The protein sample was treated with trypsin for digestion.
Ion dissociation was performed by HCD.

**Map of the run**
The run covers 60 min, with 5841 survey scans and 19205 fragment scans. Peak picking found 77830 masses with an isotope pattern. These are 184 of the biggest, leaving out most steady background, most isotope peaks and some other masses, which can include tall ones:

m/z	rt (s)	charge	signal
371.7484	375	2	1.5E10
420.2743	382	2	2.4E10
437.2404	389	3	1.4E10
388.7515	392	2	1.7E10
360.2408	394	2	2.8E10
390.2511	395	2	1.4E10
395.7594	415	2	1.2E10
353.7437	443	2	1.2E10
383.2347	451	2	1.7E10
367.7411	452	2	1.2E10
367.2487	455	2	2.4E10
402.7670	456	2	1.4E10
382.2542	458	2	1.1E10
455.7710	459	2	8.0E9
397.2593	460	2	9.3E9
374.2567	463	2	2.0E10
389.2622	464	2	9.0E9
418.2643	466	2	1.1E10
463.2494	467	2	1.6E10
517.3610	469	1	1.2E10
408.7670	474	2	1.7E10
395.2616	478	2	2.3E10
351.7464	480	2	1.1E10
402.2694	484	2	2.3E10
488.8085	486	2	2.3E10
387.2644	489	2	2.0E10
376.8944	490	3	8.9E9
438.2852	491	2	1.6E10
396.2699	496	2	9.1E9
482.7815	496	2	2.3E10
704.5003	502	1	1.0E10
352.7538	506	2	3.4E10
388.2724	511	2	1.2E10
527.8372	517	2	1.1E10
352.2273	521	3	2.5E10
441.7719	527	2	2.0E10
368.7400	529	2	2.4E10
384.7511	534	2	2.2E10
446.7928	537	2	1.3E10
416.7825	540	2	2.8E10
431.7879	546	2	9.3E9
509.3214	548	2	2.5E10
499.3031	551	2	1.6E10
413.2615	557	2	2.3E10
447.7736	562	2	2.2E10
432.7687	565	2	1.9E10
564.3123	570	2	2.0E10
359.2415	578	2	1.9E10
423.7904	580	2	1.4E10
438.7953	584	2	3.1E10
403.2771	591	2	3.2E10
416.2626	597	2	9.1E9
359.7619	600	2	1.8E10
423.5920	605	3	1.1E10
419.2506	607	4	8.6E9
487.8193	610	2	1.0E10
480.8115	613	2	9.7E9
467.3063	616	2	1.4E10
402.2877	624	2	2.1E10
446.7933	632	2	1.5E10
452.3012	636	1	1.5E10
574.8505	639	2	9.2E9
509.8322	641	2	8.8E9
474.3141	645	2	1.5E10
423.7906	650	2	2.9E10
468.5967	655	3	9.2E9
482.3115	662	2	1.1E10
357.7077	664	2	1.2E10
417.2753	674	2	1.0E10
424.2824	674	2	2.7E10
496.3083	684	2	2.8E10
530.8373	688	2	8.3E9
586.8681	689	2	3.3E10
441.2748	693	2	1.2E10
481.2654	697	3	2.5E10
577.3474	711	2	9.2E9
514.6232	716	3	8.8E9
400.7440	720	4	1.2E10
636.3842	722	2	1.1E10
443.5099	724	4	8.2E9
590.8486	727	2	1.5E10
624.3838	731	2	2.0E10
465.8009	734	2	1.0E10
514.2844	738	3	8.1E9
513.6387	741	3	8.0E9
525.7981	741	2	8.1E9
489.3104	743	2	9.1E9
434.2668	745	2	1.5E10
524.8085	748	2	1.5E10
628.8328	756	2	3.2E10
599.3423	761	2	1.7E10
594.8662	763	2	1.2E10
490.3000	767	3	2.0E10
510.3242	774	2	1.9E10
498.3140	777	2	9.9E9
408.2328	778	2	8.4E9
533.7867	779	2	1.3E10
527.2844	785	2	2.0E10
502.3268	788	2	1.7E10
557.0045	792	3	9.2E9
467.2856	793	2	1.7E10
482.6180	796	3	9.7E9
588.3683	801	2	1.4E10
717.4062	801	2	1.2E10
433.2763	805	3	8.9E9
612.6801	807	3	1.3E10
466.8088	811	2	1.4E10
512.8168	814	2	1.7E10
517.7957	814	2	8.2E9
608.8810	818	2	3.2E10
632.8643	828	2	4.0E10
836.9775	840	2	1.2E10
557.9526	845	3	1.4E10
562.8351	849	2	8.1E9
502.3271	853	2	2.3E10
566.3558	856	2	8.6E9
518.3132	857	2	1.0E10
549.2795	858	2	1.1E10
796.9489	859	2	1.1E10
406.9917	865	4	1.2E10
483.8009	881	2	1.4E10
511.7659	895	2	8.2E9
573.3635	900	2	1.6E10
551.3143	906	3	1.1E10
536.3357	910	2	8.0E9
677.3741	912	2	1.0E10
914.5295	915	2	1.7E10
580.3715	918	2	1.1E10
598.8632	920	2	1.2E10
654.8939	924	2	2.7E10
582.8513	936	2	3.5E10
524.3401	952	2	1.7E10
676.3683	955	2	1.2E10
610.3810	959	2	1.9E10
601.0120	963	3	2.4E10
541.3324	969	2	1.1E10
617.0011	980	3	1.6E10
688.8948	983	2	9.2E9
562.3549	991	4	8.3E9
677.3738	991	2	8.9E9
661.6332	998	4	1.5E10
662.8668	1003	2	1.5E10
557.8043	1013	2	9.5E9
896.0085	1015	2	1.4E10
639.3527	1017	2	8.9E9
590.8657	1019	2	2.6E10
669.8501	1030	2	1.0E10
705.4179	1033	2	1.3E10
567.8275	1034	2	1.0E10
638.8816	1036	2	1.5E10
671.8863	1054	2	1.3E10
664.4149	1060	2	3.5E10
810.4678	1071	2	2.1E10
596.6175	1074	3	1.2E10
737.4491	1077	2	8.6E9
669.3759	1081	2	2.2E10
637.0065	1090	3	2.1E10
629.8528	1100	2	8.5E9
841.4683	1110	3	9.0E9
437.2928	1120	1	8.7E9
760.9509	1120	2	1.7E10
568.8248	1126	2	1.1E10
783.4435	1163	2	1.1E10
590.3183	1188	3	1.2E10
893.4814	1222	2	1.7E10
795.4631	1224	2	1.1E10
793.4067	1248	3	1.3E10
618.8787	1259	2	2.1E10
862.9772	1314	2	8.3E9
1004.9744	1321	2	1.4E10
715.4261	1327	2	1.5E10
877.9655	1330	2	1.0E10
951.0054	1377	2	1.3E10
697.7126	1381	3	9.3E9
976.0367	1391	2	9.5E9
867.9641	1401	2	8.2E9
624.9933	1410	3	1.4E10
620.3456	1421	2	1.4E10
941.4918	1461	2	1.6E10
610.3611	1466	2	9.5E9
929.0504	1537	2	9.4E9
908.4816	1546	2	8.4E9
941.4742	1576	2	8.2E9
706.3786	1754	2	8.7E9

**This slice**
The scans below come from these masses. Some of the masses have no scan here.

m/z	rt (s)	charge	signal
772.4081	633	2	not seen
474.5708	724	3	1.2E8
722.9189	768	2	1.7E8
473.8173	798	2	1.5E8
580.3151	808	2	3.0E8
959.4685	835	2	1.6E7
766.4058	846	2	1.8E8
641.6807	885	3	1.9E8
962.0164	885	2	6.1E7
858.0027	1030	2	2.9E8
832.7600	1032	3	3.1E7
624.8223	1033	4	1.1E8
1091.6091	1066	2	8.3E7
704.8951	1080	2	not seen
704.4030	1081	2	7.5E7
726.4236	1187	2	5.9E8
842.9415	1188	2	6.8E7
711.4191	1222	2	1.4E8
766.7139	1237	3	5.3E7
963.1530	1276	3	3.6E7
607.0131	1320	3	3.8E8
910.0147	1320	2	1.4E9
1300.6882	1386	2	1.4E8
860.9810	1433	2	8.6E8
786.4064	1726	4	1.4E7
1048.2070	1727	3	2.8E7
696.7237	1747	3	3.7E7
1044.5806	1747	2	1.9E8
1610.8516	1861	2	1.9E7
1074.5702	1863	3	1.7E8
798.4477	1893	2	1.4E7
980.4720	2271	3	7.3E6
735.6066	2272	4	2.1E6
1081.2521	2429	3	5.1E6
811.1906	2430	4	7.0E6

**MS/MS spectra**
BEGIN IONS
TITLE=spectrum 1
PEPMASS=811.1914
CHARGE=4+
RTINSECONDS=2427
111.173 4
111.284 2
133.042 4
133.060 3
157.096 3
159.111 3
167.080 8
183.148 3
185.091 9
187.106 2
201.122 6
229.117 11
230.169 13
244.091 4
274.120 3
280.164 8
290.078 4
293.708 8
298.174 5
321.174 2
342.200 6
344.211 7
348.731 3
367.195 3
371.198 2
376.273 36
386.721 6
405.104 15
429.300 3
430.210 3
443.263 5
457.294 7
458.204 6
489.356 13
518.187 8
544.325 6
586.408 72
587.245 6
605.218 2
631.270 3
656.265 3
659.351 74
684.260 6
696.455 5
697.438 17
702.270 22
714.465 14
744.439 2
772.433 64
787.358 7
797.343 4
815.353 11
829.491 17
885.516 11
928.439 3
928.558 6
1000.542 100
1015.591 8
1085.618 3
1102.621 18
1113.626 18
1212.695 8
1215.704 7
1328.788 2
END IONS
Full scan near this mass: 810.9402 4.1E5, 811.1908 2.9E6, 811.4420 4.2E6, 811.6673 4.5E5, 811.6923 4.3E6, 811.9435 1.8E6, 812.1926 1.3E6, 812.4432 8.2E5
Likeliest peptide: (+229.16)-NLSDLIDLVPSLC(+57.02)EDLLSSVDQPLK(+229.16) 0.99
Annotated peaks: b7 = 1000.542, b4 = 659.351, y3 = 586.408, b5 = 772.433, y1 = 376.273, int. PSLC(+57.02)ED = 702.270, y8 = 1102.621, b8 = 1113.626, y4-17 = 697.438, y5 = 829.491, int. C(+57.02)ED = 405.104, y4 = 714.465, tag ion = 230.169, y2 = 489.356, int. DL = 229.117, b6 = 885.516, int. PS = 185.091, y7 = 1015.591, int. PS-18 = 167.080, b9 = 1212.695, int. PSL-18 = 280.164, int. LC(+57.02)ED = 518.187, y3^2+ = 293.708, y9 = 1215.704, b2 = 457.294, b1 = 344.211, y6 = 928.558, int. LS = 201.122, b3 = 544.325, int. PSLC(+57.02) = 458.204, int. DLI = 342.200, int. PSLC(+57.02)E = 587.245, y4-18 = 696.455, int. PSL = 298.174, int. C(+57.02)E = 290.078, int. DQ = 244.091, C(cam) immonium = 133.042, int. LC(+57.02) = 274.120, int. SV-28 = 159.111, int. PS-28 = 157.096, a2 = 429.300, y10 = 1328.788, int. SV = 187.106, a5 = 744.439

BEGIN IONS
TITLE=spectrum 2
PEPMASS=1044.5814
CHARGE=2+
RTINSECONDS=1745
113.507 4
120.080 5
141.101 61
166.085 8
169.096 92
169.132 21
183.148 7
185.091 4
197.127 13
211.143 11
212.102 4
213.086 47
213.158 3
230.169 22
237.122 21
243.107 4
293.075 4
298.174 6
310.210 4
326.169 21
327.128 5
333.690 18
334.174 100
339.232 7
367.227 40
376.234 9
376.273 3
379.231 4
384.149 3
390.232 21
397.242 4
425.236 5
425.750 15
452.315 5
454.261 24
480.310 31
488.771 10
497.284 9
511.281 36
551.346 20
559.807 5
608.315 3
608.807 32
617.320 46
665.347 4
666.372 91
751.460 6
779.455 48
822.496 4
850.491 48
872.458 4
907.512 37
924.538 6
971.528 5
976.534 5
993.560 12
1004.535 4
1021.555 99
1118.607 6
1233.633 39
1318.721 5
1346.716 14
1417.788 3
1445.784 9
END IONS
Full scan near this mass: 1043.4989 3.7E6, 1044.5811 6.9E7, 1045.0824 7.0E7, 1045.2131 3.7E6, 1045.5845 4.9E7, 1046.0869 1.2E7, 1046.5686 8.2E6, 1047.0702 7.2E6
Likeliest peptide: (+229.16)-HIADLAGNPDLVLPVPAF 0.99
Annotated peaks: y3 = 334.174, b8 = 1021.555, int. PA = 169.096, b4 = 666.372, int. PA-28 = 141.101, b6 = 850.491, b5 = 779.455, int. PD = 213.086, b10^2+ = 617.320, b1 = 367.227, b10 = 1233.633, b7 = 907.512, b10-17^2+ = 608.807, b2 = 480.310, tag ion = 230.169, int. PV-28 = 169.132, int. PDL = 326.169, y2 = 237.122, b3 = 551.346, b11 = 1346.716, int. PV = 197.127, a8 = 993.560, int. LP = 211.143, b12 = 1445.784, y1 = 166.085, int. LP-28 = 183.148, a1 = 339.232, a5 = 751.460, b9 = 1118.607, b9^2+ = 559.807, a2 = 452.315, F immonium = 120.080, int. NPD = 327.128, int. PDLV = 425.236, a11 = 1318.721, b11-17^2+ = 665.347, int. AGN = 243.107, a6 = 822.496, int. PD-28 = 185.091, b8-17 = 1004.535, int. VLP = 310.210, int. NP = 212.102, int. GNPD = 384.149, b10-18^2+ = 608.315, a12 = 1417.788, int. LV = 213.158

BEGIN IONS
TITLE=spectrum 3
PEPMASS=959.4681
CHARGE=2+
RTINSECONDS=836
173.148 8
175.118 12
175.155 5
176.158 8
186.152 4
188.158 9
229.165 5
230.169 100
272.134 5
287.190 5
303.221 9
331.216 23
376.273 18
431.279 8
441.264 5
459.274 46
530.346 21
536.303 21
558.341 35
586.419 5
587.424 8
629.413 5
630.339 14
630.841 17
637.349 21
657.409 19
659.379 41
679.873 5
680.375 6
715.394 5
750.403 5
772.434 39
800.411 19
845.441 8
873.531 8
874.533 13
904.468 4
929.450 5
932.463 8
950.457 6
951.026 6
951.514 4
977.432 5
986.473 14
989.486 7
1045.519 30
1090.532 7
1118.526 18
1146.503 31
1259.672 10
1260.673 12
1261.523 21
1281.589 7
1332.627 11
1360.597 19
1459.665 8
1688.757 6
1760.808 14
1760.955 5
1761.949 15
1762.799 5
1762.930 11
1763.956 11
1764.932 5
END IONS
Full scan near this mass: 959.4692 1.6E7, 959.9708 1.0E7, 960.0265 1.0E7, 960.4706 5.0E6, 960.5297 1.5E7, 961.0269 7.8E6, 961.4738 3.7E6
Likeliest peptide: (+229.16)-TQVVDC(+57.02)GEYTC(+57.02)K(+229.16) 0.99
Annotated peaks: tag ion = 230.169, b2 = 459.274, b5 = 772.434, b3 = 558.341, y7 = 1146.503, b1 = 331.216, a3 = 530.346, y2 = 536.303, y8 = 1261.523, y3 = 637.349, y4 = 800.411, y9 = 1360.597, b4 = 657.409, y1 = 376.273, b8 = 1118.526, y6 = 986.473, a1 = 303.221, y10 = 1459.665, a2 = 431.279, b6 = 932.463, b9 = 1281.589, b7 = 989.486, a8 = 1090.532, prec-18^2+ = 950.457, b2-18 = 441.264, a4 = 629.413, y5 = 929.450, a6 = 904.468
Likely interfering peptide: (+229.16)-K(+229.16)ATDAEADVASLNR (2+, m/z 960.03): y1 = 175.118, y6 = 659.379, y8 = 845.441, b4 = 874.533, y10 = 1045.519, b8 = 1260.673, y13 = 1332.627

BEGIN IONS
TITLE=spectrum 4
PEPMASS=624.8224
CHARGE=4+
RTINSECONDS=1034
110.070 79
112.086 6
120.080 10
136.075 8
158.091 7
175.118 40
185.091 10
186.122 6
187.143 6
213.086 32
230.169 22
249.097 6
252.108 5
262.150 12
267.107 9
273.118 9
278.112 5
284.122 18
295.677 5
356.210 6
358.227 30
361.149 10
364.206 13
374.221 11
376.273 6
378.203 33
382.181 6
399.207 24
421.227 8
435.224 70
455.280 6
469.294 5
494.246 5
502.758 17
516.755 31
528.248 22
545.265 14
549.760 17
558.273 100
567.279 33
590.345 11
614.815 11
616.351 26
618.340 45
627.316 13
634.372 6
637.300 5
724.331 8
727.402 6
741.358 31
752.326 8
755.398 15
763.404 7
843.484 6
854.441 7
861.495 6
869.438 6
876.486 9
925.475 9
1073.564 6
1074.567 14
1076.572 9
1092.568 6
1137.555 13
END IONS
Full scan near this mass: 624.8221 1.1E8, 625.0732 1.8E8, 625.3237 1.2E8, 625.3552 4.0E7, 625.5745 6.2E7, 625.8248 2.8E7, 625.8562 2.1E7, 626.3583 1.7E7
Likeliest peptide: (+229.16)-QPYHNYTLLPDALNVEHSR 0.99
Annotated peaks: b7-18^2+ = 558.273, H immonium = 110.070, b5^2+ = 435.224, b3 = 618.340, y1 = 175.118, b4^2+ = 378.203, b7^2+ = 567.279, int. PD = 213.086, b6^2+ = 516.755, y6 = 741.358, b1 = 358.227, y3 = 399.207, y4 = 528.248, tag ion = 230.169, int. PDA = 284.122, b4 = 755.398, y5 = 627.316, y10 = 1137.555, y2 = 262.150, b8-18^2+ = 614.815, a3 = 590.345, int. PD-28 = 185.091, y8 = 925.475, int. EH = 267.107, y6-17 = 724.331, Y immonium = 136.075, y7 = 854.441, y1-17 = 158.091, a4 = 727.402, y3-17 = 382.181, int. EH-18 = 249.097, R-17 immonium = 112.086, b2 = 455.280, b5 = 869.438, int. NY = 278.112, int. HN = 252.108

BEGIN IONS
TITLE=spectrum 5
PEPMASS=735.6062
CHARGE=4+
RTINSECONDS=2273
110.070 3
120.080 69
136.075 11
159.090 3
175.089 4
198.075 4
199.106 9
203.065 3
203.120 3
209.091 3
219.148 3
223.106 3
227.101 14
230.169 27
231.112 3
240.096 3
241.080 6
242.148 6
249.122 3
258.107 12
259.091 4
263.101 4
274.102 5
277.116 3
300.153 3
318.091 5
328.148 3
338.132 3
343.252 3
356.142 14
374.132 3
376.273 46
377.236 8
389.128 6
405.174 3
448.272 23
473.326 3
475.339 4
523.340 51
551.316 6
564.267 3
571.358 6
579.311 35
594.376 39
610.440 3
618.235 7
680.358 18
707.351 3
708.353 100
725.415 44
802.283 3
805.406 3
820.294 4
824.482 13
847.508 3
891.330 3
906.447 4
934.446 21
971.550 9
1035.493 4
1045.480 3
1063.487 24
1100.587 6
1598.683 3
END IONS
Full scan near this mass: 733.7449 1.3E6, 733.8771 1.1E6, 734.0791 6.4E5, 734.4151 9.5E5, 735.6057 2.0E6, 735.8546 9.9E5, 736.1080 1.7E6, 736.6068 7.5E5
Likeliest peptide: (+229.16)-FAMEPEEFDSDALQEFVMAFK(+229.16) 0.99
Annotated peaks: b4 = 708.353, F immonium = 120.080, y2 = 523.340, y1 = 376.273, y4 = 725.415, y3 = 594.376, b3 = 579.311, tag ion = 230.169, b7 = 1063.487, b2 = 448.272, b6 = 934.446, a4 = 680.358, int. EP = 227.101, int. EPE = 356.142, y5 = 824.482, int. QE = 258.107, y6 = 971.550, int. EP-28 = 199.106, b1 = 377.236, int. PEEFD = 618.235, int. EE-18 = 241.080, a3 = 551.316, int. LQ = 242.148, y7 = 1100.587, int. DSDA = 389.128, int. DSD = 318.091, int. SDA = 274.102, a6 = 906.447, int. FD = 263.101, int. EE = 259.091, a7 = 1035.493, int. EF = 277.116, int. QEF = 405.174, int. EPE-18 = 338.132, int. EF-28 = 249.122, int. EP-18 = 209.091, int. DAL = 300.153, b5 = 805.406, int. QE-18 = 240.096, int. DS = 203.065, b12 = 1598.683, b7-18 = 1045.480

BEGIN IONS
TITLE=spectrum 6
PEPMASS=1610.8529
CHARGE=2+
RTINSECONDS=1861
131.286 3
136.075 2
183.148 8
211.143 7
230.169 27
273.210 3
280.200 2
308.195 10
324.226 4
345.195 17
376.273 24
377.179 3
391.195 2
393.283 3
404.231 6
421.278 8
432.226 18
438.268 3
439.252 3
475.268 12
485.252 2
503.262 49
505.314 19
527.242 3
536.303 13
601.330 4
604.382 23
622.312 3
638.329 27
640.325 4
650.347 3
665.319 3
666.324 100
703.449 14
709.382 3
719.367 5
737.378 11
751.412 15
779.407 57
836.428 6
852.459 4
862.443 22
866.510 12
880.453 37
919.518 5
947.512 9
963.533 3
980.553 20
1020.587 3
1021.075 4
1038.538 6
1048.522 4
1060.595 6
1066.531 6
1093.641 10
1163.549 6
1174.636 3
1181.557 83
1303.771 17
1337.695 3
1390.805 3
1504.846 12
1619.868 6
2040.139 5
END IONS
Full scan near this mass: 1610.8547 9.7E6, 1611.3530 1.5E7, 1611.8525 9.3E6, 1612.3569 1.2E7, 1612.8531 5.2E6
Likeliest peptide: (+229.16)-DSAYITWDPPIIDGGSPIINYVVEK(+229.16) 0.99
Annotated peaks: b4 = 666.324, b8 = 1181.557, b5 = 779.407, b3 = 503.262, b6 = 880.453, a4 = 638.329, tag ion = 230.169, y1 = 376.273, y3 = 604.382, b6-18 = 862.443, y6 = 980.553, y2 = 505.314, b2 = 432.226, y9 = 1303.771, b1 = 345.195, a5 = 751.412, y4 = 703.449, int. PPIID = 536.303, y5 = 866.510, a3 = 475.268, y12 = 1504.846, y7 = 1093.641, int. PPI = 308.195, int. PI-28 = 183.148, int. PPII = 421.278, int. PI = 211.143, a7 = 1038.538, a2 = 404.231, b8-18 = 1163.549, y13 = 1619.868, b7 = 1066.531, y17 = 2040.139, a6 = 852.459, b7-18 = 1048.522, int. PII = 324.226, int. PIINY = 601.330, int. PIIN = 438.268, int. PIID = 439.252, y6-17 = 963.533, int. NYV = 377.179, y10 = 1390.805, int. INY = 391.195, b3-18 = 485.252, Y immonium = 136.075

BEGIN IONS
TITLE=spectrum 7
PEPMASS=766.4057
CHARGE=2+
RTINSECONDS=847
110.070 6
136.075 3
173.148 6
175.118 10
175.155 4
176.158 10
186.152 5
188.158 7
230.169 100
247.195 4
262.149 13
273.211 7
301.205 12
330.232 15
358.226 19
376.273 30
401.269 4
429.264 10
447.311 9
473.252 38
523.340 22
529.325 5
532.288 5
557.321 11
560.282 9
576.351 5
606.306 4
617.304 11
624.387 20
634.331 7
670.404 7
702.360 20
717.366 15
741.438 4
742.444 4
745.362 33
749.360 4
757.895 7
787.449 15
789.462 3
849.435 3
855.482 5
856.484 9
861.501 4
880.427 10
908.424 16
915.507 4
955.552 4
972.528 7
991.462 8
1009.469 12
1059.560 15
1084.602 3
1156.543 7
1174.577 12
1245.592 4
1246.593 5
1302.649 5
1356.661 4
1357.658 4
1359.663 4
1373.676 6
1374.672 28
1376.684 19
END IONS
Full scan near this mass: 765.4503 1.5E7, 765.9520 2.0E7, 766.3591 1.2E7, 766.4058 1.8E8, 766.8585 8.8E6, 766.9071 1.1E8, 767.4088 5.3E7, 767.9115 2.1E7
Likeliest peptide: (+229.16)-QDSGQYTFK(+229.16) 0.99
Annotated peaks: tag ion = 230.169, b2 = 473.252, b5 = 745.362, y1 = 376.273, y2 = 523.340, y3 = 624.387, b1 = 358.226, b6 = 908.424, y4 = 787.449, a1 = 330.232, a5 = 717.366, y7 = 1059.560, y8 = 1174.577, b7 = 1009.469, b4 = 617.304, a6 = 880.427, b3 = 560.282, b7-18 = 991.462, b8 = 1156.543, y6 = 972.528, prec-17^2+ = 757.895, a3 = 532.288, y5 = 915.507, Y immonium = 136.075

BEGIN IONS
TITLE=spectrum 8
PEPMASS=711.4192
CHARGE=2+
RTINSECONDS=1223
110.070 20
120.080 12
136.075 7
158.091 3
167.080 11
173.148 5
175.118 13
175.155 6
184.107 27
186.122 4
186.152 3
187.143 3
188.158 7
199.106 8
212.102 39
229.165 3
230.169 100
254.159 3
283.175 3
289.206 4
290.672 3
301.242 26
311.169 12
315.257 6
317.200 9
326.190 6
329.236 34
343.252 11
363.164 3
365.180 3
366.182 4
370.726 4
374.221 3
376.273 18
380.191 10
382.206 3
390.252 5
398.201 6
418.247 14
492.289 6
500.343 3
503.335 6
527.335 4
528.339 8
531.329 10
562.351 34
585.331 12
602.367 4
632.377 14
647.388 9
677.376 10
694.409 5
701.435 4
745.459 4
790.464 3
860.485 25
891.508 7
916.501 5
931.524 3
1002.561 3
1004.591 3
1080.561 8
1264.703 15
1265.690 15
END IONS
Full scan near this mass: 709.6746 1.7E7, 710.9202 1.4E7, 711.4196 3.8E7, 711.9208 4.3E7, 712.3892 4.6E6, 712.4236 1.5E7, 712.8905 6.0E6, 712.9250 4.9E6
Likeliest peptide: (+229.16)-STITLDWK(+229.16) 0.99
Annotated peaks: tag ion = 230.169, y2 = 562.351, b6 = 860.485, y1 = 376.273, b2 = 418.247, b4 = 632.377, b3 = 531.329, y3 = 677.376, b1 = 317.200, y5 = 891.508, a3 = 503.335, a2 = 390.252, b5 = 745.459, a1 = 289.206, y4 = 790.464, y6 = 1004.591
Likely interfering peptide: (+229.16)-LSATVTEAFVR (2+, m/z 711.91): y1 = 175.118, y4 = 492.289, b4 = 602.367, b5 = 701.435, b7 = 931.524, b8 = 1002.561, y10 = 1080.561

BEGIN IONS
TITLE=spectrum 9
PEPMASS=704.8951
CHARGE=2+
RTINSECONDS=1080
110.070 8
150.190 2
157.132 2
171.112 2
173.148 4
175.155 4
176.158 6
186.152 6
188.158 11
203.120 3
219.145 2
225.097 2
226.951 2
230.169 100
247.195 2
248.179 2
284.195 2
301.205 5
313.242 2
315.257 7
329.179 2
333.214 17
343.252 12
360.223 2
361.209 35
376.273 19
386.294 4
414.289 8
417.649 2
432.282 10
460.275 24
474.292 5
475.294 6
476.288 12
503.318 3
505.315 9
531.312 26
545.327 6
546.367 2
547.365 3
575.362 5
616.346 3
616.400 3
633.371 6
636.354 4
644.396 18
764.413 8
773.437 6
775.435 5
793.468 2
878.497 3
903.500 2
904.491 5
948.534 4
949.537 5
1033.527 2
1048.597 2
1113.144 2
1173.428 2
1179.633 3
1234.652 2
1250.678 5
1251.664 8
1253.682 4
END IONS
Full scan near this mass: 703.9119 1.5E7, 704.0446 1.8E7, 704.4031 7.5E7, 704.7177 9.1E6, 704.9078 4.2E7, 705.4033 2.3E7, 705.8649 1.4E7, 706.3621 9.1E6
Likeliest peptide: (+229.16)-MVALMQEK(+229.16) as its M+1 isotope 0.80; alternatively (+229.16)-MVALMQ(+0.98)EK(+229.16) 0.05
The 1 Da shift has two readings: isotope or deamidation.
Annotated peaks for the first candidate: tag ion = 230.169, b1 = 361.209, b3 = 531.312, b2 = 460.275, y1 = 376.273, b4 = 644.396, a1 = 333.214, a2 = 432.282, y2 = 505.315, y4 = 764.413, y3 = 633.371, y6 13C = 949.537, b5 = 775.435, y6 = 948.534, a4 = 616.400, a3 = 503.318, y3-17 = 616.346, int. VAL = 284.195, b6 = 903.500

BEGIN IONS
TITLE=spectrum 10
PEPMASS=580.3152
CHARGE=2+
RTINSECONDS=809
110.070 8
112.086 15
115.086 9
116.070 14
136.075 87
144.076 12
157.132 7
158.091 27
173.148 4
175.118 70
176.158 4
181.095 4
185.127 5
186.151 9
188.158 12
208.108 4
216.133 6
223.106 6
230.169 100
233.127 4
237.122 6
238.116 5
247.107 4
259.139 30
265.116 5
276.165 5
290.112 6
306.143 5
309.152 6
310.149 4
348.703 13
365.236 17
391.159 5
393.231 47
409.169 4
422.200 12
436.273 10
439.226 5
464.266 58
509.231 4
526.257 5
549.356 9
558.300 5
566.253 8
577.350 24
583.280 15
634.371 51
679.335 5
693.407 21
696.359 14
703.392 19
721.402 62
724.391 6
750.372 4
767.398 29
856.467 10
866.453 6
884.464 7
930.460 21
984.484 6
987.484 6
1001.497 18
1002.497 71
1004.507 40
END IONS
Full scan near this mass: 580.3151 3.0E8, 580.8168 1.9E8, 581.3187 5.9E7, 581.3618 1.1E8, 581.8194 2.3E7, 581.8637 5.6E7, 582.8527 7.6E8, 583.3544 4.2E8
Likeliest peptide: (+229.16)-YAIGSYTR 0.99
Annotated peaks: tag ion = 230.169, Y immonium = 136.075, y1 = 175.118, b5 = 721.402, b2 = 464.266, b4 = 634.371, b1 = 393.231, y2-17 = 259.139, y7 = 767.398, y1-17 = 158.091, b3 = 577.350, a5 = 693.407, b5-18 = 703.392, a1 = 365.236, y5 = 583.280, R-17 immonium = 112.086, y6 = 696.359, y3-17 = 422.200, a6 = 856.467, a2 = 436.273, a3 = 549.356, y5-17 = 566.253, int. AI-28 = 157.132, b6 = 884.464, b6-18 = 866.453, int. YT-28 = 237.122, y2 = 276.165, int. YT = 265.116, y3 = 439.226, int. AI = 185.127, y6-17 = 679.335, y4 = 526.257, y7-17 = 750.372, int. GSYT = 409.169, y4-17 = 509.231, int. YT-18 = 247.107

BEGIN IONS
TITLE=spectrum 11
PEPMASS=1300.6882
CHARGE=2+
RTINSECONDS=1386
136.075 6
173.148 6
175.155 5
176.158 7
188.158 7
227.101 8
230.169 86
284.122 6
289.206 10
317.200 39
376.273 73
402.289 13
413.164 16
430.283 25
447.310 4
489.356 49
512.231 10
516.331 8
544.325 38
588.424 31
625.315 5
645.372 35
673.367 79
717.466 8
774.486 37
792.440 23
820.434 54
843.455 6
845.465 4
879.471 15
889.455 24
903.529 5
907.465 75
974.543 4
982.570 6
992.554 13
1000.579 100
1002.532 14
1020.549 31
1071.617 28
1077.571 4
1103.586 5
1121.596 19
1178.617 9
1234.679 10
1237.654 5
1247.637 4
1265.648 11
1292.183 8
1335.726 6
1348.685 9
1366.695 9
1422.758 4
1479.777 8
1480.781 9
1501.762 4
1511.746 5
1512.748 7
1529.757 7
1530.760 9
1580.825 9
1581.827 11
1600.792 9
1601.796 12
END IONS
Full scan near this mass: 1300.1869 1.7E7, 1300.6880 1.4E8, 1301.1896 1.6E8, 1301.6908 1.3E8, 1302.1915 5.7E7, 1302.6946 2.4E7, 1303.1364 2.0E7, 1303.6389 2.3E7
Likeliest peptide: (+229.16)-SLNEFSITGSTYAPEGEVLK(+229.16) 0.99
Annotated peaks: y7 = 1000.579, tag ion = 230.169, b4 = 673.367, b6 = 907.465, y1 = 376.273, b5 = 820.434, y2 = 489.356, b1 = 317.200, b3 = 544.325, y5 = 774.486, a4 = 645.372, y3 = 588.424, b7 = 1020.549, y8 = 1071.617, b2 = 430.283, b6-18 = 889.455, a5 = 792.440, b8 = 1121.596, int. PEGE = 413.164, a6 = 879.471, b7-18 = 1002.532, a7 = 992.554, a2 = 402.289, b13 13C = 1601.796, b10 = 1265.648, y13 13C = 1581.827, y9 = 1234.679, a1 = 289.206, int. PEGEV = 512.231, b13 = 1600.792, b9 = 1178.617, y13 = 1580.825, b11 = 1366.695, b11-18 = 1348.685, y12 13C = 1480.781, b12 13C = 1530.760, prec-17^2+ = 1292.183, y12 = 1479.777, a3 = 516.331, y4 = 717.466, int. PE = 227.101, b12 = 1529.757, b12-18 13C = 1512.748, y7-18 = 982.570, y10 = 1335.726, int. PEG = 284.122, Y immonium = 136.075, b12-18 = 1511.746, b8-18 = 1103.586, y6 = 903.529, int. PEGEVL = 625.315, a10 = 1237.654, a12 = 1501.762, b10-18 = 1247.637, y11 = 1422.758

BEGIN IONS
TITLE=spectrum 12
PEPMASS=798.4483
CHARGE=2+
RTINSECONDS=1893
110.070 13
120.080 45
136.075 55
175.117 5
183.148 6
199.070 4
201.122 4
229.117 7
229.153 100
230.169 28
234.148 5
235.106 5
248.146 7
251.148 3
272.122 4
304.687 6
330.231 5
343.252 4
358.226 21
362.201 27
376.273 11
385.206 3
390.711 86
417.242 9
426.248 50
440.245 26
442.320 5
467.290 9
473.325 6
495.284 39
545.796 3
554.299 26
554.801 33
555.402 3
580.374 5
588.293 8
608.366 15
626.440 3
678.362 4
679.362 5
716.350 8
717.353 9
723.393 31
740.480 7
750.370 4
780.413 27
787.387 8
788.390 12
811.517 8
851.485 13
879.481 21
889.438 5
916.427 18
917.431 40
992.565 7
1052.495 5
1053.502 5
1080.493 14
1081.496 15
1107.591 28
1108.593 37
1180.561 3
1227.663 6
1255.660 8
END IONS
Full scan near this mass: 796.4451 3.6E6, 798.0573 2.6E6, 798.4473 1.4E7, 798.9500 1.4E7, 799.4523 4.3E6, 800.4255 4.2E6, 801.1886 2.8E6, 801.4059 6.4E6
Likeliest peptide: (+229.16)-QHLDGVLDFLPL 0.99
Annotated peaks: y2 = 229.153, F immonium = 120.080, b2 = 495.284, b8 13C = 1108.593, b8^2+ 13C = 554.801, b4 = 723.393, tag ion = 230.169, b8 = 1107.591, b5 = 780.413, b6^2+ = 440.245, b8^2+ = 554.299, b6 = 879.481, b1 = 358.226, b3 = 608.366, a6 = 851.485, H immonium = 110.070, a2 = 467.290, int. LD = 229.117, b7 = 992.565, a1 = 330.231, a3 = 580.374, int. LD-28 = 201.122, int. DGV = 272.122, int. HL = 251.148, int. LDGV = 385.206

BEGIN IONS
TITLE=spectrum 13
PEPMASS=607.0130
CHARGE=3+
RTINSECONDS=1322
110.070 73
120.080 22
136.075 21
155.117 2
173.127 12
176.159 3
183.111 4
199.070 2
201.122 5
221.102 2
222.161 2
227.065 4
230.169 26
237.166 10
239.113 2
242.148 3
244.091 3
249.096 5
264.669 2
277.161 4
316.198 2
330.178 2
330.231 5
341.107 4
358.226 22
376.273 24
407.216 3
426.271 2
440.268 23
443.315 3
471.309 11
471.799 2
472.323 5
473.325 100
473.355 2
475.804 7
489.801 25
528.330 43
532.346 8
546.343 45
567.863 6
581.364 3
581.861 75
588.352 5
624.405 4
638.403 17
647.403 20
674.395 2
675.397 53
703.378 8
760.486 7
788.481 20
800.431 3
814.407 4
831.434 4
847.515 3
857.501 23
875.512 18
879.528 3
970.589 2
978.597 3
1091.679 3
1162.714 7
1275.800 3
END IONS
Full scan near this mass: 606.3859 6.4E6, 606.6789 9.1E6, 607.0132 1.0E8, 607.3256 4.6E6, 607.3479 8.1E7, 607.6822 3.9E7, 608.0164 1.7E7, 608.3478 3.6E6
Likeliest peptide: (+229.16)-QIGFLSLQDDPK(+229.16) 0.99
Annotated peaks: y2 = 473.325, b4 = 675.397, b3 = 528.330, tag ion = 230.169, y1 = 376.273, b6-18 = 857.501, F immonium = 120.080, b1 = 358.226, a4 = 647.403, b5 = 788.481, b6 = 875.512, int. LS-28 = 173.127, b2 = 471.309, y2^2+ = 237.166, y4 = 703.378, a5 = 760.486, a1 = 330.231, y3 = 588.352, int. LS = 201.122, y5-17 = 814.407, y5 = 831.434, int. LS-18 = 183.111, a2 = 443.315, a6 = 847.515, int. LQ = 242.148, int. QD = 244.091, y5-18^2+ = 407.216, b7-18 = 970.589

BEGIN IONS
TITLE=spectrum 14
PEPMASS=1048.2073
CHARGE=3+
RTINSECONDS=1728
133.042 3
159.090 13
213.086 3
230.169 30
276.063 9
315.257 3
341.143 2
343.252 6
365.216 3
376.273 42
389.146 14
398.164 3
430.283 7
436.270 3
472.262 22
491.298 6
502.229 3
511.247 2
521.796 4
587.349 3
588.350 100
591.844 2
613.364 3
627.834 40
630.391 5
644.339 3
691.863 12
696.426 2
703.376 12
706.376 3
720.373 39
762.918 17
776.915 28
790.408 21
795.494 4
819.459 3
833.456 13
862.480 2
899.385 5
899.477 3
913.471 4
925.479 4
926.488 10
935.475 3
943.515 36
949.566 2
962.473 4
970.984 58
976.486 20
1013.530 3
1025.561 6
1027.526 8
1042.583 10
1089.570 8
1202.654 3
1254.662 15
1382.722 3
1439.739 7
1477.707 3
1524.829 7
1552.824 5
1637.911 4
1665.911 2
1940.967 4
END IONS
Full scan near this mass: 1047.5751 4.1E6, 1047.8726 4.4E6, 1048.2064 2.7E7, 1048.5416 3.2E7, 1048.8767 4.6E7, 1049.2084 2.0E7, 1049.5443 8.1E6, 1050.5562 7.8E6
Likeliest peptide: (+229.16)-IMRPTDVPDQGLLC(+57.02)DLLWSDPDK(+229.16) 0.99
Annotated peaks: y3 = 588.350, b15^2+ = 970.984, y1 = 376.273, b9^2+ = 627.834, b11^2+ = 720.373, b6 = 943.515, tag ion = 230.169, b12^2+ = 776.915, b6^2+ = 472.262, y5 = 790.408, y6 = 976.486, b9 = 1254.662, int. LC(+57.02)D = 389.146, W immonium = 159.090, b13^2+ = 833.456, b10^2+ = 691.863, y4 = 703.376, b7 = 1042.583, b6-17 = 926.488, int. C(+57.02)D = 276.063, y7 = 1089.570, b16^2+ = 1027.526, a12 = 1524.829, b11 = 1439.739, b1 = 343.252, b7-17 = 1025.561, y2 = 491.298, b12 = 1552.824, b3 = 630.391, a13 = 1637.911, b14^2+ = 913.471, b15 = 1940.967, b7^2+ = 521.796, b15-17^2+ = 962.473, b10 = 1382.722, a1 = 315.257, y8 = 1202.654, int. LLC(+57.02)D = 502.229, b3-17 = 613.364, int. PD = 213.086, C(cam) immonium = 133.042, int. PDQG = 398.164, y10 = 1477.707, b13 = 1665.911, int. PDQGL = 511.247, int. PDQ = 341.143

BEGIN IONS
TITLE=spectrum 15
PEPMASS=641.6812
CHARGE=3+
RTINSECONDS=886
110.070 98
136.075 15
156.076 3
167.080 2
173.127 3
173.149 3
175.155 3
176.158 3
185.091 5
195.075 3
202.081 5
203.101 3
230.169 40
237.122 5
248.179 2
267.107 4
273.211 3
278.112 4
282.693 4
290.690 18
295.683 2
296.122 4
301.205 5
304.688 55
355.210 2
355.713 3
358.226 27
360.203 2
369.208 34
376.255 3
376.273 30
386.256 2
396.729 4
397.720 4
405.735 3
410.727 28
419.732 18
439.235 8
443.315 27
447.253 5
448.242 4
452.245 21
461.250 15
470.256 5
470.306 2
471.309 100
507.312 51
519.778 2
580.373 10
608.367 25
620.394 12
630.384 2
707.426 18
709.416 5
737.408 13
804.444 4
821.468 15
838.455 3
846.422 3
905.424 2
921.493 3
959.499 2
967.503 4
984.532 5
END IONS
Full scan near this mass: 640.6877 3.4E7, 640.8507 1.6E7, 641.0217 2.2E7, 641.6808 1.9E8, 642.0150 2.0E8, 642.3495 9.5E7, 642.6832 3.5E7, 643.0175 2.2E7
Likeliest peptide: (+229.16)-AGIHETTYNSIMK(+229.16) 0.99
Annotated peaks: b3 = 471.309, H immonium = 110.070, b4^2+ = 304.688, y2 = 507.312, tag ion = 230.169, b5^2+ = 369.208, y1 = 376.273, b6-18^2+ = 410.727, b2 = 358.226, a3 = 443.315, b4 = 608.367, b6^2+ = 419.732, y4 = 707.426, Y immonium = 136.075, y5 = 821.468, b7-18^2+ = 461.250, b5 = 737.408, y3 = 620.394, a4 = 580.373, a5 = 709.416, b1 = 301.205, b7^2+ = 470.256, int. NS = 202.081, y6 = 984.532, int. TT-18 = 185.091, int. YN = 278.112, y6-17 = 967.503, y5-17 = 804.444, int. HE = 267.107, b6 = 838.455, a1 = 273.211, int. TT = 203.101, b7-18 = 921.493, b4-18^2+ = 295.683, b5-18^2+ = 360.203

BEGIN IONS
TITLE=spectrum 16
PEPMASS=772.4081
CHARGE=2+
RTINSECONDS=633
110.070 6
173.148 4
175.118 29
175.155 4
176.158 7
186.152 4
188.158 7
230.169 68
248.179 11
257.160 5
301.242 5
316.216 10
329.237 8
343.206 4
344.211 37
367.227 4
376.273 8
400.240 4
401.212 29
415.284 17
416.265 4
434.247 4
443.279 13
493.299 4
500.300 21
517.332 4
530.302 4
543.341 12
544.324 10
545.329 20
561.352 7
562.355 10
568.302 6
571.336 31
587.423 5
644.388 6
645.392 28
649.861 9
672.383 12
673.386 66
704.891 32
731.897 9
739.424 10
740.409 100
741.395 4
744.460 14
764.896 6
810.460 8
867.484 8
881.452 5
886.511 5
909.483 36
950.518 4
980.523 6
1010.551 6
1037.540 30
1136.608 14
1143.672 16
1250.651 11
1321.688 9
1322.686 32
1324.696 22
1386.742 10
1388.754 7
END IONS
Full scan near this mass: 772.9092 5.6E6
Likeliest peptide: (+229.16)-NVGAPAAGM(+15.99)NAAVR 0.99
Annotated peaks: prec-64^2+ = 740.409, tag ion = 230.169, b1 = 344.211, y10-64 = 909.483, b4 = 571.336, y12-64 = 1037.540, y1 = 175.118, b3 = 500.300, a2 = 415.284, y13-64 = 1136.608, b2 = 443.279, a4 = 543.341, b6 = 739.424, a1 = 316.216, b7 = 810.460, b8 = 867.484, y11-64 = 980.523, y2-17 = 257.160, y8-64 = 741.395, y5 = 530.302, b9-64 = 950.518

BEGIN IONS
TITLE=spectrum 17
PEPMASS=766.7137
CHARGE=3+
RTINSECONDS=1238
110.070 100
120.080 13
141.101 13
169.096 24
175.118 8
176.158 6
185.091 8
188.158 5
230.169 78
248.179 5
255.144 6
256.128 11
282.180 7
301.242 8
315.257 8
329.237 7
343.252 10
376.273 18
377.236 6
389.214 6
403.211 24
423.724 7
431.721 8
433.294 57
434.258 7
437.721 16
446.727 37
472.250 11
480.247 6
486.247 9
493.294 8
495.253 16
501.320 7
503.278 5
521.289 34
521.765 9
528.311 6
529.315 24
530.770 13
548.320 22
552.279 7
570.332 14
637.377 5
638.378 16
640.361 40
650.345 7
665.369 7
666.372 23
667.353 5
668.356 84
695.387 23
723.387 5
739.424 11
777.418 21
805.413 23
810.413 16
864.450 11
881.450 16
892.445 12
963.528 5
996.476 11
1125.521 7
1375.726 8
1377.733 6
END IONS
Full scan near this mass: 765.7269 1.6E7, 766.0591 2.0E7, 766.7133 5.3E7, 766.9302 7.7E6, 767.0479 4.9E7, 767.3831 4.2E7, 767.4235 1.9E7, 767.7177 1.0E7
Likeliest peptide: (+229.16)-FGSFHSPALEDADFDGK(+229.16) 0.99
Annotated peaks: H immonium = 110.070, b4 = 668.356, tag ion = 230.169, y2 = 433.294, a4 = 640.361, b6^2+ = 446.727, b3 = 521.289, int. PA = 169.096, b5^2+ = 403.211, y4 = 695.387, b5 = 805.413, y3 = 548.320, a5 = 777.418, y1 = 376.273, b7^2+ = 495.253, b6-18^2+ = 437.721, y5 = 810.413, y6 = 881.450, F immonium = 120.080, b8^2+ = 530.770, int. PA-28 = 141.101, b6 = 892.445, a6 = 864.450, y7 = 996.476, int. SPA = 256.128, b8-18^2+ = 521.765, b7-18^2+ = 486.247, a3 = 493.294, int. SP = 185.091, y8 = 1125.521, b2 = 434.258, int. PAL = 282.180, b4-18 = 650.345, b1 = 377.236, b3-18 = 503.278

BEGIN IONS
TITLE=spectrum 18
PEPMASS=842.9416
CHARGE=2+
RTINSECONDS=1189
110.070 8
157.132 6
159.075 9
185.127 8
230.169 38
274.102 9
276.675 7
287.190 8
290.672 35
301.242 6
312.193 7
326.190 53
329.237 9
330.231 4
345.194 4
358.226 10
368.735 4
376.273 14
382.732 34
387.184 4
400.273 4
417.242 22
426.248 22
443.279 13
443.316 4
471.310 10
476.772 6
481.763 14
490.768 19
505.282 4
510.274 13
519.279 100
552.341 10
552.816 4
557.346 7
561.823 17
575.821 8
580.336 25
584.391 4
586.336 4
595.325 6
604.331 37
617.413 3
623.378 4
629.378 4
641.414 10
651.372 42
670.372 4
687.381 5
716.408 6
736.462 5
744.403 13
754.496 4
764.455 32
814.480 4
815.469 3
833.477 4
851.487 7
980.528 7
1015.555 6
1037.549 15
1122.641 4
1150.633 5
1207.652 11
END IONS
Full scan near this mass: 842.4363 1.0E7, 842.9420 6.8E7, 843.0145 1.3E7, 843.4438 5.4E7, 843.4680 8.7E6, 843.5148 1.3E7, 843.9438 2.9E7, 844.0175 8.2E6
Likeliest peptide: no reliable match

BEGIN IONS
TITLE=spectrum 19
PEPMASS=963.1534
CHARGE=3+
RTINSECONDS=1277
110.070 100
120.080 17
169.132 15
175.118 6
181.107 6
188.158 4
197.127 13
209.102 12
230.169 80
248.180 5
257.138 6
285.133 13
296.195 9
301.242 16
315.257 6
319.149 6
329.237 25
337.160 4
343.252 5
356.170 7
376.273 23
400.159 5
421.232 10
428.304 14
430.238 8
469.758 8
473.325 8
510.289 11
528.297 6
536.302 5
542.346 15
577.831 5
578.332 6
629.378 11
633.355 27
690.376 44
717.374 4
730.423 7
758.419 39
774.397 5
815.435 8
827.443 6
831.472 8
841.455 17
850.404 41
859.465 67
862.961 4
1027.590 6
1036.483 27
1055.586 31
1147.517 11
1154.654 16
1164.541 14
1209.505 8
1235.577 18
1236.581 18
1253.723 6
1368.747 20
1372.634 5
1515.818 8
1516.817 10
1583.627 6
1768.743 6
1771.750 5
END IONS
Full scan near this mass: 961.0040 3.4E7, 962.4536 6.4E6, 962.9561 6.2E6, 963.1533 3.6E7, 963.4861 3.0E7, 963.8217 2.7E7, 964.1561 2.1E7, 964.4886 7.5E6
Likeliest peptide: (+229.16)-VVNSETPVVVDFHAQWC(+57.02)GPC(+57.02)K(+229.16) 0.99
Annotated peaks: H immonium = 110.070, tag ion = 230.169, b6 = 859.465, y4 = 690.376, y5 = 850.404, b5 = 758.419, b8 = 1055.586, y3 = 633.355, y6 = 1036.483, b1 = 329.237, y1 = 376.273, b11 = 1368.747, y8 13C = 1236.581, y8 = 1235.577, F immonium = 120.080, b6-18 = 841.455, b9 = 1154.654, a1 = 301.242, int. PV-28 = 169.132, b3 = 542.346, y7 = 1164.541, b2 = 428.304, int. FH = 285.133, int. PV = 197.127, int. HA = 209.102, int. PVVVD = 510.289, y7-17 = 1147.517, b4 = 629.378, b12 13C = 1516.817, int. PVV = 296.195, b12 = 1515.818, a6 = 831.472, a5 = 730.423, int. FHA = 356.170, a8 = 1027.590, int. FH-28 = 257.138, b10 = 1253.723, int. HA-28 = 181.107, int. DFH = 400.159, y9 = 1372.634, y2 = 536.302, int. HAQ = 337.160

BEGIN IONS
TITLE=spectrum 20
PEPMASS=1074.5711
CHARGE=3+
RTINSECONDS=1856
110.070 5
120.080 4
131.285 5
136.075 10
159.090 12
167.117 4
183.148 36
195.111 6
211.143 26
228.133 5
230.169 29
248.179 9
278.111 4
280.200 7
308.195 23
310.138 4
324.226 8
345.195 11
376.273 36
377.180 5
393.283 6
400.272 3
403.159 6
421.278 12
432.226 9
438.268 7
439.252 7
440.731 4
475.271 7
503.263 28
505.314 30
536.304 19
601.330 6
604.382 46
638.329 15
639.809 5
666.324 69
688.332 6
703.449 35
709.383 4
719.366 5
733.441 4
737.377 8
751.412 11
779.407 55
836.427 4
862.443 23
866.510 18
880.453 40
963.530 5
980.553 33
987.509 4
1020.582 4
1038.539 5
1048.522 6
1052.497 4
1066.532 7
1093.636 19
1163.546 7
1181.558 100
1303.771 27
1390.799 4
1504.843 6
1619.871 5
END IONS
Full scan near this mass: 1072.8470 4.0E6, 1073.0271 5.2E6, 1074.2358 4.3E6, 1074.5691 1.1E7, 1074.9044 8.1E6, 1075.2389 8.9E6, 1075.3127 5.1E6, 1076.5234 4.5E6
Likeliest peptide: (+229.16)-DSAYITWDPPIIDGGSPIINYVVEK(+229.16) as its M+1 isotope 0.99
Annotated peaks: b8 = 1181.558, b4 = 666.324, b5 = 779.407, y3 = 604.382, b6 = 880.453, y1 = 376.273, int. PI-28 = 183.148, y4 = 703.449, y6 = 980.553, y2 = 505.314, tag ion = 230.169, b3 = 503.263, y9 = 1303.771, int. PI = 211.143, b6-18 = 862.443, int. PPI = 308.195, int. PPIID = 536.304, y7 = 1093.636, y5 = 866.510, a4 = 638.329, W immonium = 159.090, int. PPII = 421.278, a5 = 751.412, b1 = 345.195, Y immonium = 136.075, b2 = 432.226, int. PII = 324.226, b7 = 1066.532, int. PIID = 439.252, int. PIIN = 438.268, a3 = 475.271, b8-18 = 1163.546, int. PP = 195.111, int. PIINY = 601.330, int. TWD = 403.159, y12 = 1504.843, b7-18 = 1048.522, int. NYV = 377.180, int. IN = 228.133, y13 = 1619.871, a7 = 1038.539, y6-17 = 963.530, int. NY = 278.111, int. DPP = 310.138, y17^2+ = 1020.582, int. PP-28 = 167.117, y10 = 1390.799

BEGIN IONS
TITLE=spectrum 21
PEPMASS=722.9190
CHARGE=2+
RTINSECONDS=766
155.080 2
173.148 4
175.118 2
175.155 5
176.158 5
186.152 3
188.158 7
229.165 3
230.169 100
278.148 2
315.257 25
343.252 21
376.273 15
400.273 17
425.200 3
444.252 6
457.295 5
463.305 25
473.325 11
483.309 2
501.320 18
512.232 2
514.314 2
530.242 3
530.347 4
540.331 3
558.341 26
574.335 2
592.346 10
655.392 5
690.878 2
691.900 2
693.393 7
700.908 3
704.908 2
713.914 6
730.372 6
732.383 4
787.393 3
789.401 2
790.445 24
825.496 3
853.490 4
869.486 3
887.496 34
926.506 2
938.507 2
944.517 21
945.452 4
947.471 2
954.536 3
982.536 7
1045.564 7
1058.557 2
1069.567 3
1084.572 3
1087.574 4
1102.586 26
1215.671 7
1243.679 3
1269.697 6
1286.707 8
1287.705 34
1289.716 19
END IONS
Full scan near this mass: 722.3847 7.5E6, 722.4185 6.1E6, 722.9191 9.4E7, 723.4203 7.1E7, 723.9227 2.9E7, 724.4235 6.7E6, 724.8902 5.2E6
Likeliest peptide: (+229.16)-IGTGPPTESK(+229.16) 0.99
Annotated peaks: tag ion = 230.169, y6 = 887.496, y9 = 1102.586, b4 = 558.341, a1 = 315.257, y2 = 463.305, y5 = 790.445, b1 = 343.252, y7 = 944.517, b3 = 501.320, b2 = 400.273, y1 = 376.273, a3 = 473.325, y3 = 592.346, y8 = 1045.564, y4 = 693.393, b8 = 982.536, y6^2+ = 444.252, prec-18^2+ = 713.914, b5 = 655.392, a4 = 530.347, b7 = 853.490, y9-18 = 1084.572, b4-18 = 540.331, a8 = 954.536, a7 = 825.496, int. PPTE = 425.200, y6-18 = 869.486, b9 = 1069.567, b3-18 = 483.309, int. GP = 155.080, int. PPTES = 512.232, y7-18 = 926.506, y3-18 = 574.335

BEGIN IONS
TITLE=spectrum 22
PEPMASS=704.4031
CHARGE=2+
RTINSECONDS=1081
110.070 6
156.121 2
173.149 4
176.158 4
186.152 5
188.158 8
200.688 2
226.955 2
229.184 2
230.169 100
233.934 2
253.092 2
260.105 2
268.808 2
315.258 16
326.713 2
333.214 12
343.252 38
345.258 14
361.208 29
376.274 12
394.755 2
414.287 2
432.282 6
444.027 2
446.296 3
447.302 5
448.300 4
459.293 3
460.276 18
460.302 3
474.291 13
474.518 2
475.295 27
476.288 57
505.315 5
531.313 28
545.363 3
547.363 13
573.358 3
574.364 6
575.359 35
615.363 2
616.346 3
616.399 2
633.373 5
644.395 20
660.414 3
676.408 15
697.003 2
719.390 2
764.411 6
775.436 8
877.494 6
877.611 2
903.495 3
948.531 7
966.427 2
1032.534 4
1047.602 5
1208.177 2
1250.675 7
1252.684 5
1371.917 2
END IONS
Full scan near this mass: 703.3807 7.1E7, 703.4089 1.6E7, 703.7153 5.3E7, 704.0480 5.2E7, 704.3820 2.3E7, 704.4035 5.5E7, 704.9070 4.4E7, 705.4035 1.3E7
Likeliest peptide: (+229.16)-MVALMQEK(+229.16) 0.99
Annotated peaks: tag ion = 230.169, b1 = 361.208, b3 = 531.313, b4 = 644.395, b2 = 460.276, a1 = 333.214, y1 = 376.274, b5 = 775.436, y6 = 948.531, y4 = 764.411, a2 = 432.282, y5 = 877.494, y2 = 505.315, y3 = 633.373, y7 = 1047.602, b7 = 1032.534, y3-17 = 616.346, b6 = 903.495, a4 = 616.399, y3-18 = 615.363

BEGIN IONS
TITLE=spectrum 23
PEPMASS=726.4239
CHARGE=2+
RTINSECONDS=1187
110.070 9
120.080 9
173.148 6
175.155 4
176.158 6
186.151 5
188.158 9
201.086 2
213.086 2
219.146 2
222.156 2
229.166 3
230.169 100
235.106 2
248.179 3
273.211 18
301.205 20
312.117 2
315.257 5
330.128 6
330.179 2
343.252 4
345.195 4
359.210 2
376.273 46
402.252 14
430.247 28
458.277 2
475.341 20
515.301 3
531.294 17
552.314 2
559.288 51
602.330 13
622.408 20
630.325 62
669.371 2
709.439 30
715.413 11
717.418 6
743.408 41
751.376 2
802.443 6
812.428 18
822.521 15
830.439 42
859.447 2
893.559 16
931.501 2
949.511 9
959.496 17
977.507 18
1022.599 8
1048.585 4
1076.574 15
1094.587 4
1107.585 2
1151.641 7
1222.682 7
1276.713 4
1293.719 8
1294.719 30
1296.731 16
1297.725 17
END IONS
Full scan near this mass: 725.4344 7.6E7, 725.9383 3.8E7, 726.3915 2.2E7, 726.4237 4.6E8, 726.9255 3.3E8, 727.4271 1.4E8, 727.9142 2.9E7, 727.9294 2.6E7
Likeliest peptide: (+229.16)-AEEALSFVK(+229.16) 0.99
Annotated peaks: tag ion = 230.169, b4 = 630.325, b3 = 559.288, y1 = 376.273, b6 = 830.439, b5 = 743.408, y4 = 709.439, b2 = 430.247, b1 = 301.205, y2 = 475.341, y3 = 622.408, a1 = 273.211, b6-18 = 812.428, b7 = 977.507, b7-18 = 959.496, a3 = 531.294, y6 = 893.559, b8 = 1076.574, y5 = 822.521, a2 = 402.252, a4 = 602.330, a5 = 715.413, a7 = 949.511, F immonium = 120.080, y7 = 1022.599, y8 = 1151.641, prec-18^2+ = 717.418, a6 = 802.443, int. EEA = 330.128, a8 = 1048.585, int. EA = 201.086, int. SF = 235.106, int. EEA-18 = 312.117

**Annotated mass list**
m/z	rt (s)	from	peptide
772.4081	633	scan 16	(+229.16)-NVGAPAAGM(+15.99)NAAVR
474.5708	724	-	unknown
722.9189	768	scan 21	(+229.16)-IGTGPPTESK(+229.16)
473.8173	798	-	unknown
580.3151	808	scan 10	(+229.16)-YAIGSYTR
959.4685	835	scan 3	(+229.16)-TQVVDC(+57.02)GEYTC(+57.02)K(+229.16)
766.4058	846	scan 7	(+229.16)-QDSGQYTFK(+229.16)
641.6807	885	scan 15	(+229.16)-AGIHETTYNSIMK(+229.16)
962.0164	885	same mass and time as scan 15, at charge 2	(+229.16)-AGIHETTYNSIMK(+229.16)
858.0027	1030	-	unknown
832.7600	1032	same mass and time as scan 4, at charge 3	(+229.16)-QPYHNYTLLPDALNVEHSR
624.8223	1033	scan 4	(+229.16)-QPYHNYTLLPDALNVEHSR
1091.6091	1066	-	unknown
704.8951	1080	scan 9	(+229.16)-MVALMQEK(+229.16) as its M+1 isotope (uncertain)
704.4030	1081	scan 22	(+229.16)-MVALMQEK(+229.16)
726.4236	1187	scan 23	(+229.16)-AEEALSFVK(+229.16)
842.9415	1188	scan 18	unknown
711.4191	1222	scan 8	(+229.16)-STITLDWK(+229.16)
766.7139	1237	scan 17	(+229.16)-FGSFHSPALEDADFDGK(+229.16)
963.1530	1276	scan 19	(+229.16)-VVNSETPVVVDFHAQWC(+57.02)GPC(+57.02)K(+229.16)
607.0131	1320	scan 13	(+229.16)-QIGFLSLQDDPK(+229.16)
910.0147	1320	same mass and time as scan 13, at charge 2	(+229.16)-QIGFLSLQDDPK(+229.16)
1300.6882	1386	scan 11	(+229.16)-SLNEFSITGSTYAPEGEVLK(+229.16)
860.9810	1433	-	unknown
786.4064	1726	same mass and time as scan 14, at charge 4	(+229.16)-IMRPTDVPDQGLLC(+57.02)DLLWSDPDK(+229.16)
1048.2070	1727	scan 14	(+229.16)-IMRPTDVPDQGLLC(+57.02)DLLWSDPDK(+229.16)
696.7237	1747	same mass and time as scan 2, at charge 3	(+229.16)-HIADLAGNPDLVLPVPAF
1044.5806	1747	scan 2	(+229.16)-HIADLAGNPDLVLPVPAF
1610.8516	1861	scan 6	(+229.16)-DSAYITWDPPIIDGGSPIINYVVEK(+229.16)
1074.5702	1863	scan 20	(+229.16)-DSAYITWDPPIIDGGSPIINYVVEK(+229.16) as its M+1 isotope
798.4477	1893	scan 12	(+229.16)-QHLDGVLDFLPL
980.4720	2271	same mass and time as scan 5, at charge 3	(+229.16)-FAMEPEEFDSDALQEFVMAFK(+229.16)
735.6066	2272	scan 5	(+229.16)-FAMEPEEFDSDALQEFVMAFK(+229.16)
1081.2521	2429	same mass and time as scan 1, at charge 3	(+229.16)-NLSDLIDLVPSLC(+57.02)EDLLSSVDQPLK(+229.16)
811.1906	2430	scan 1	(+229.16)-NLSDLIDLVPSLC(+57.02)EDLLSSVDQPLK(+229.16)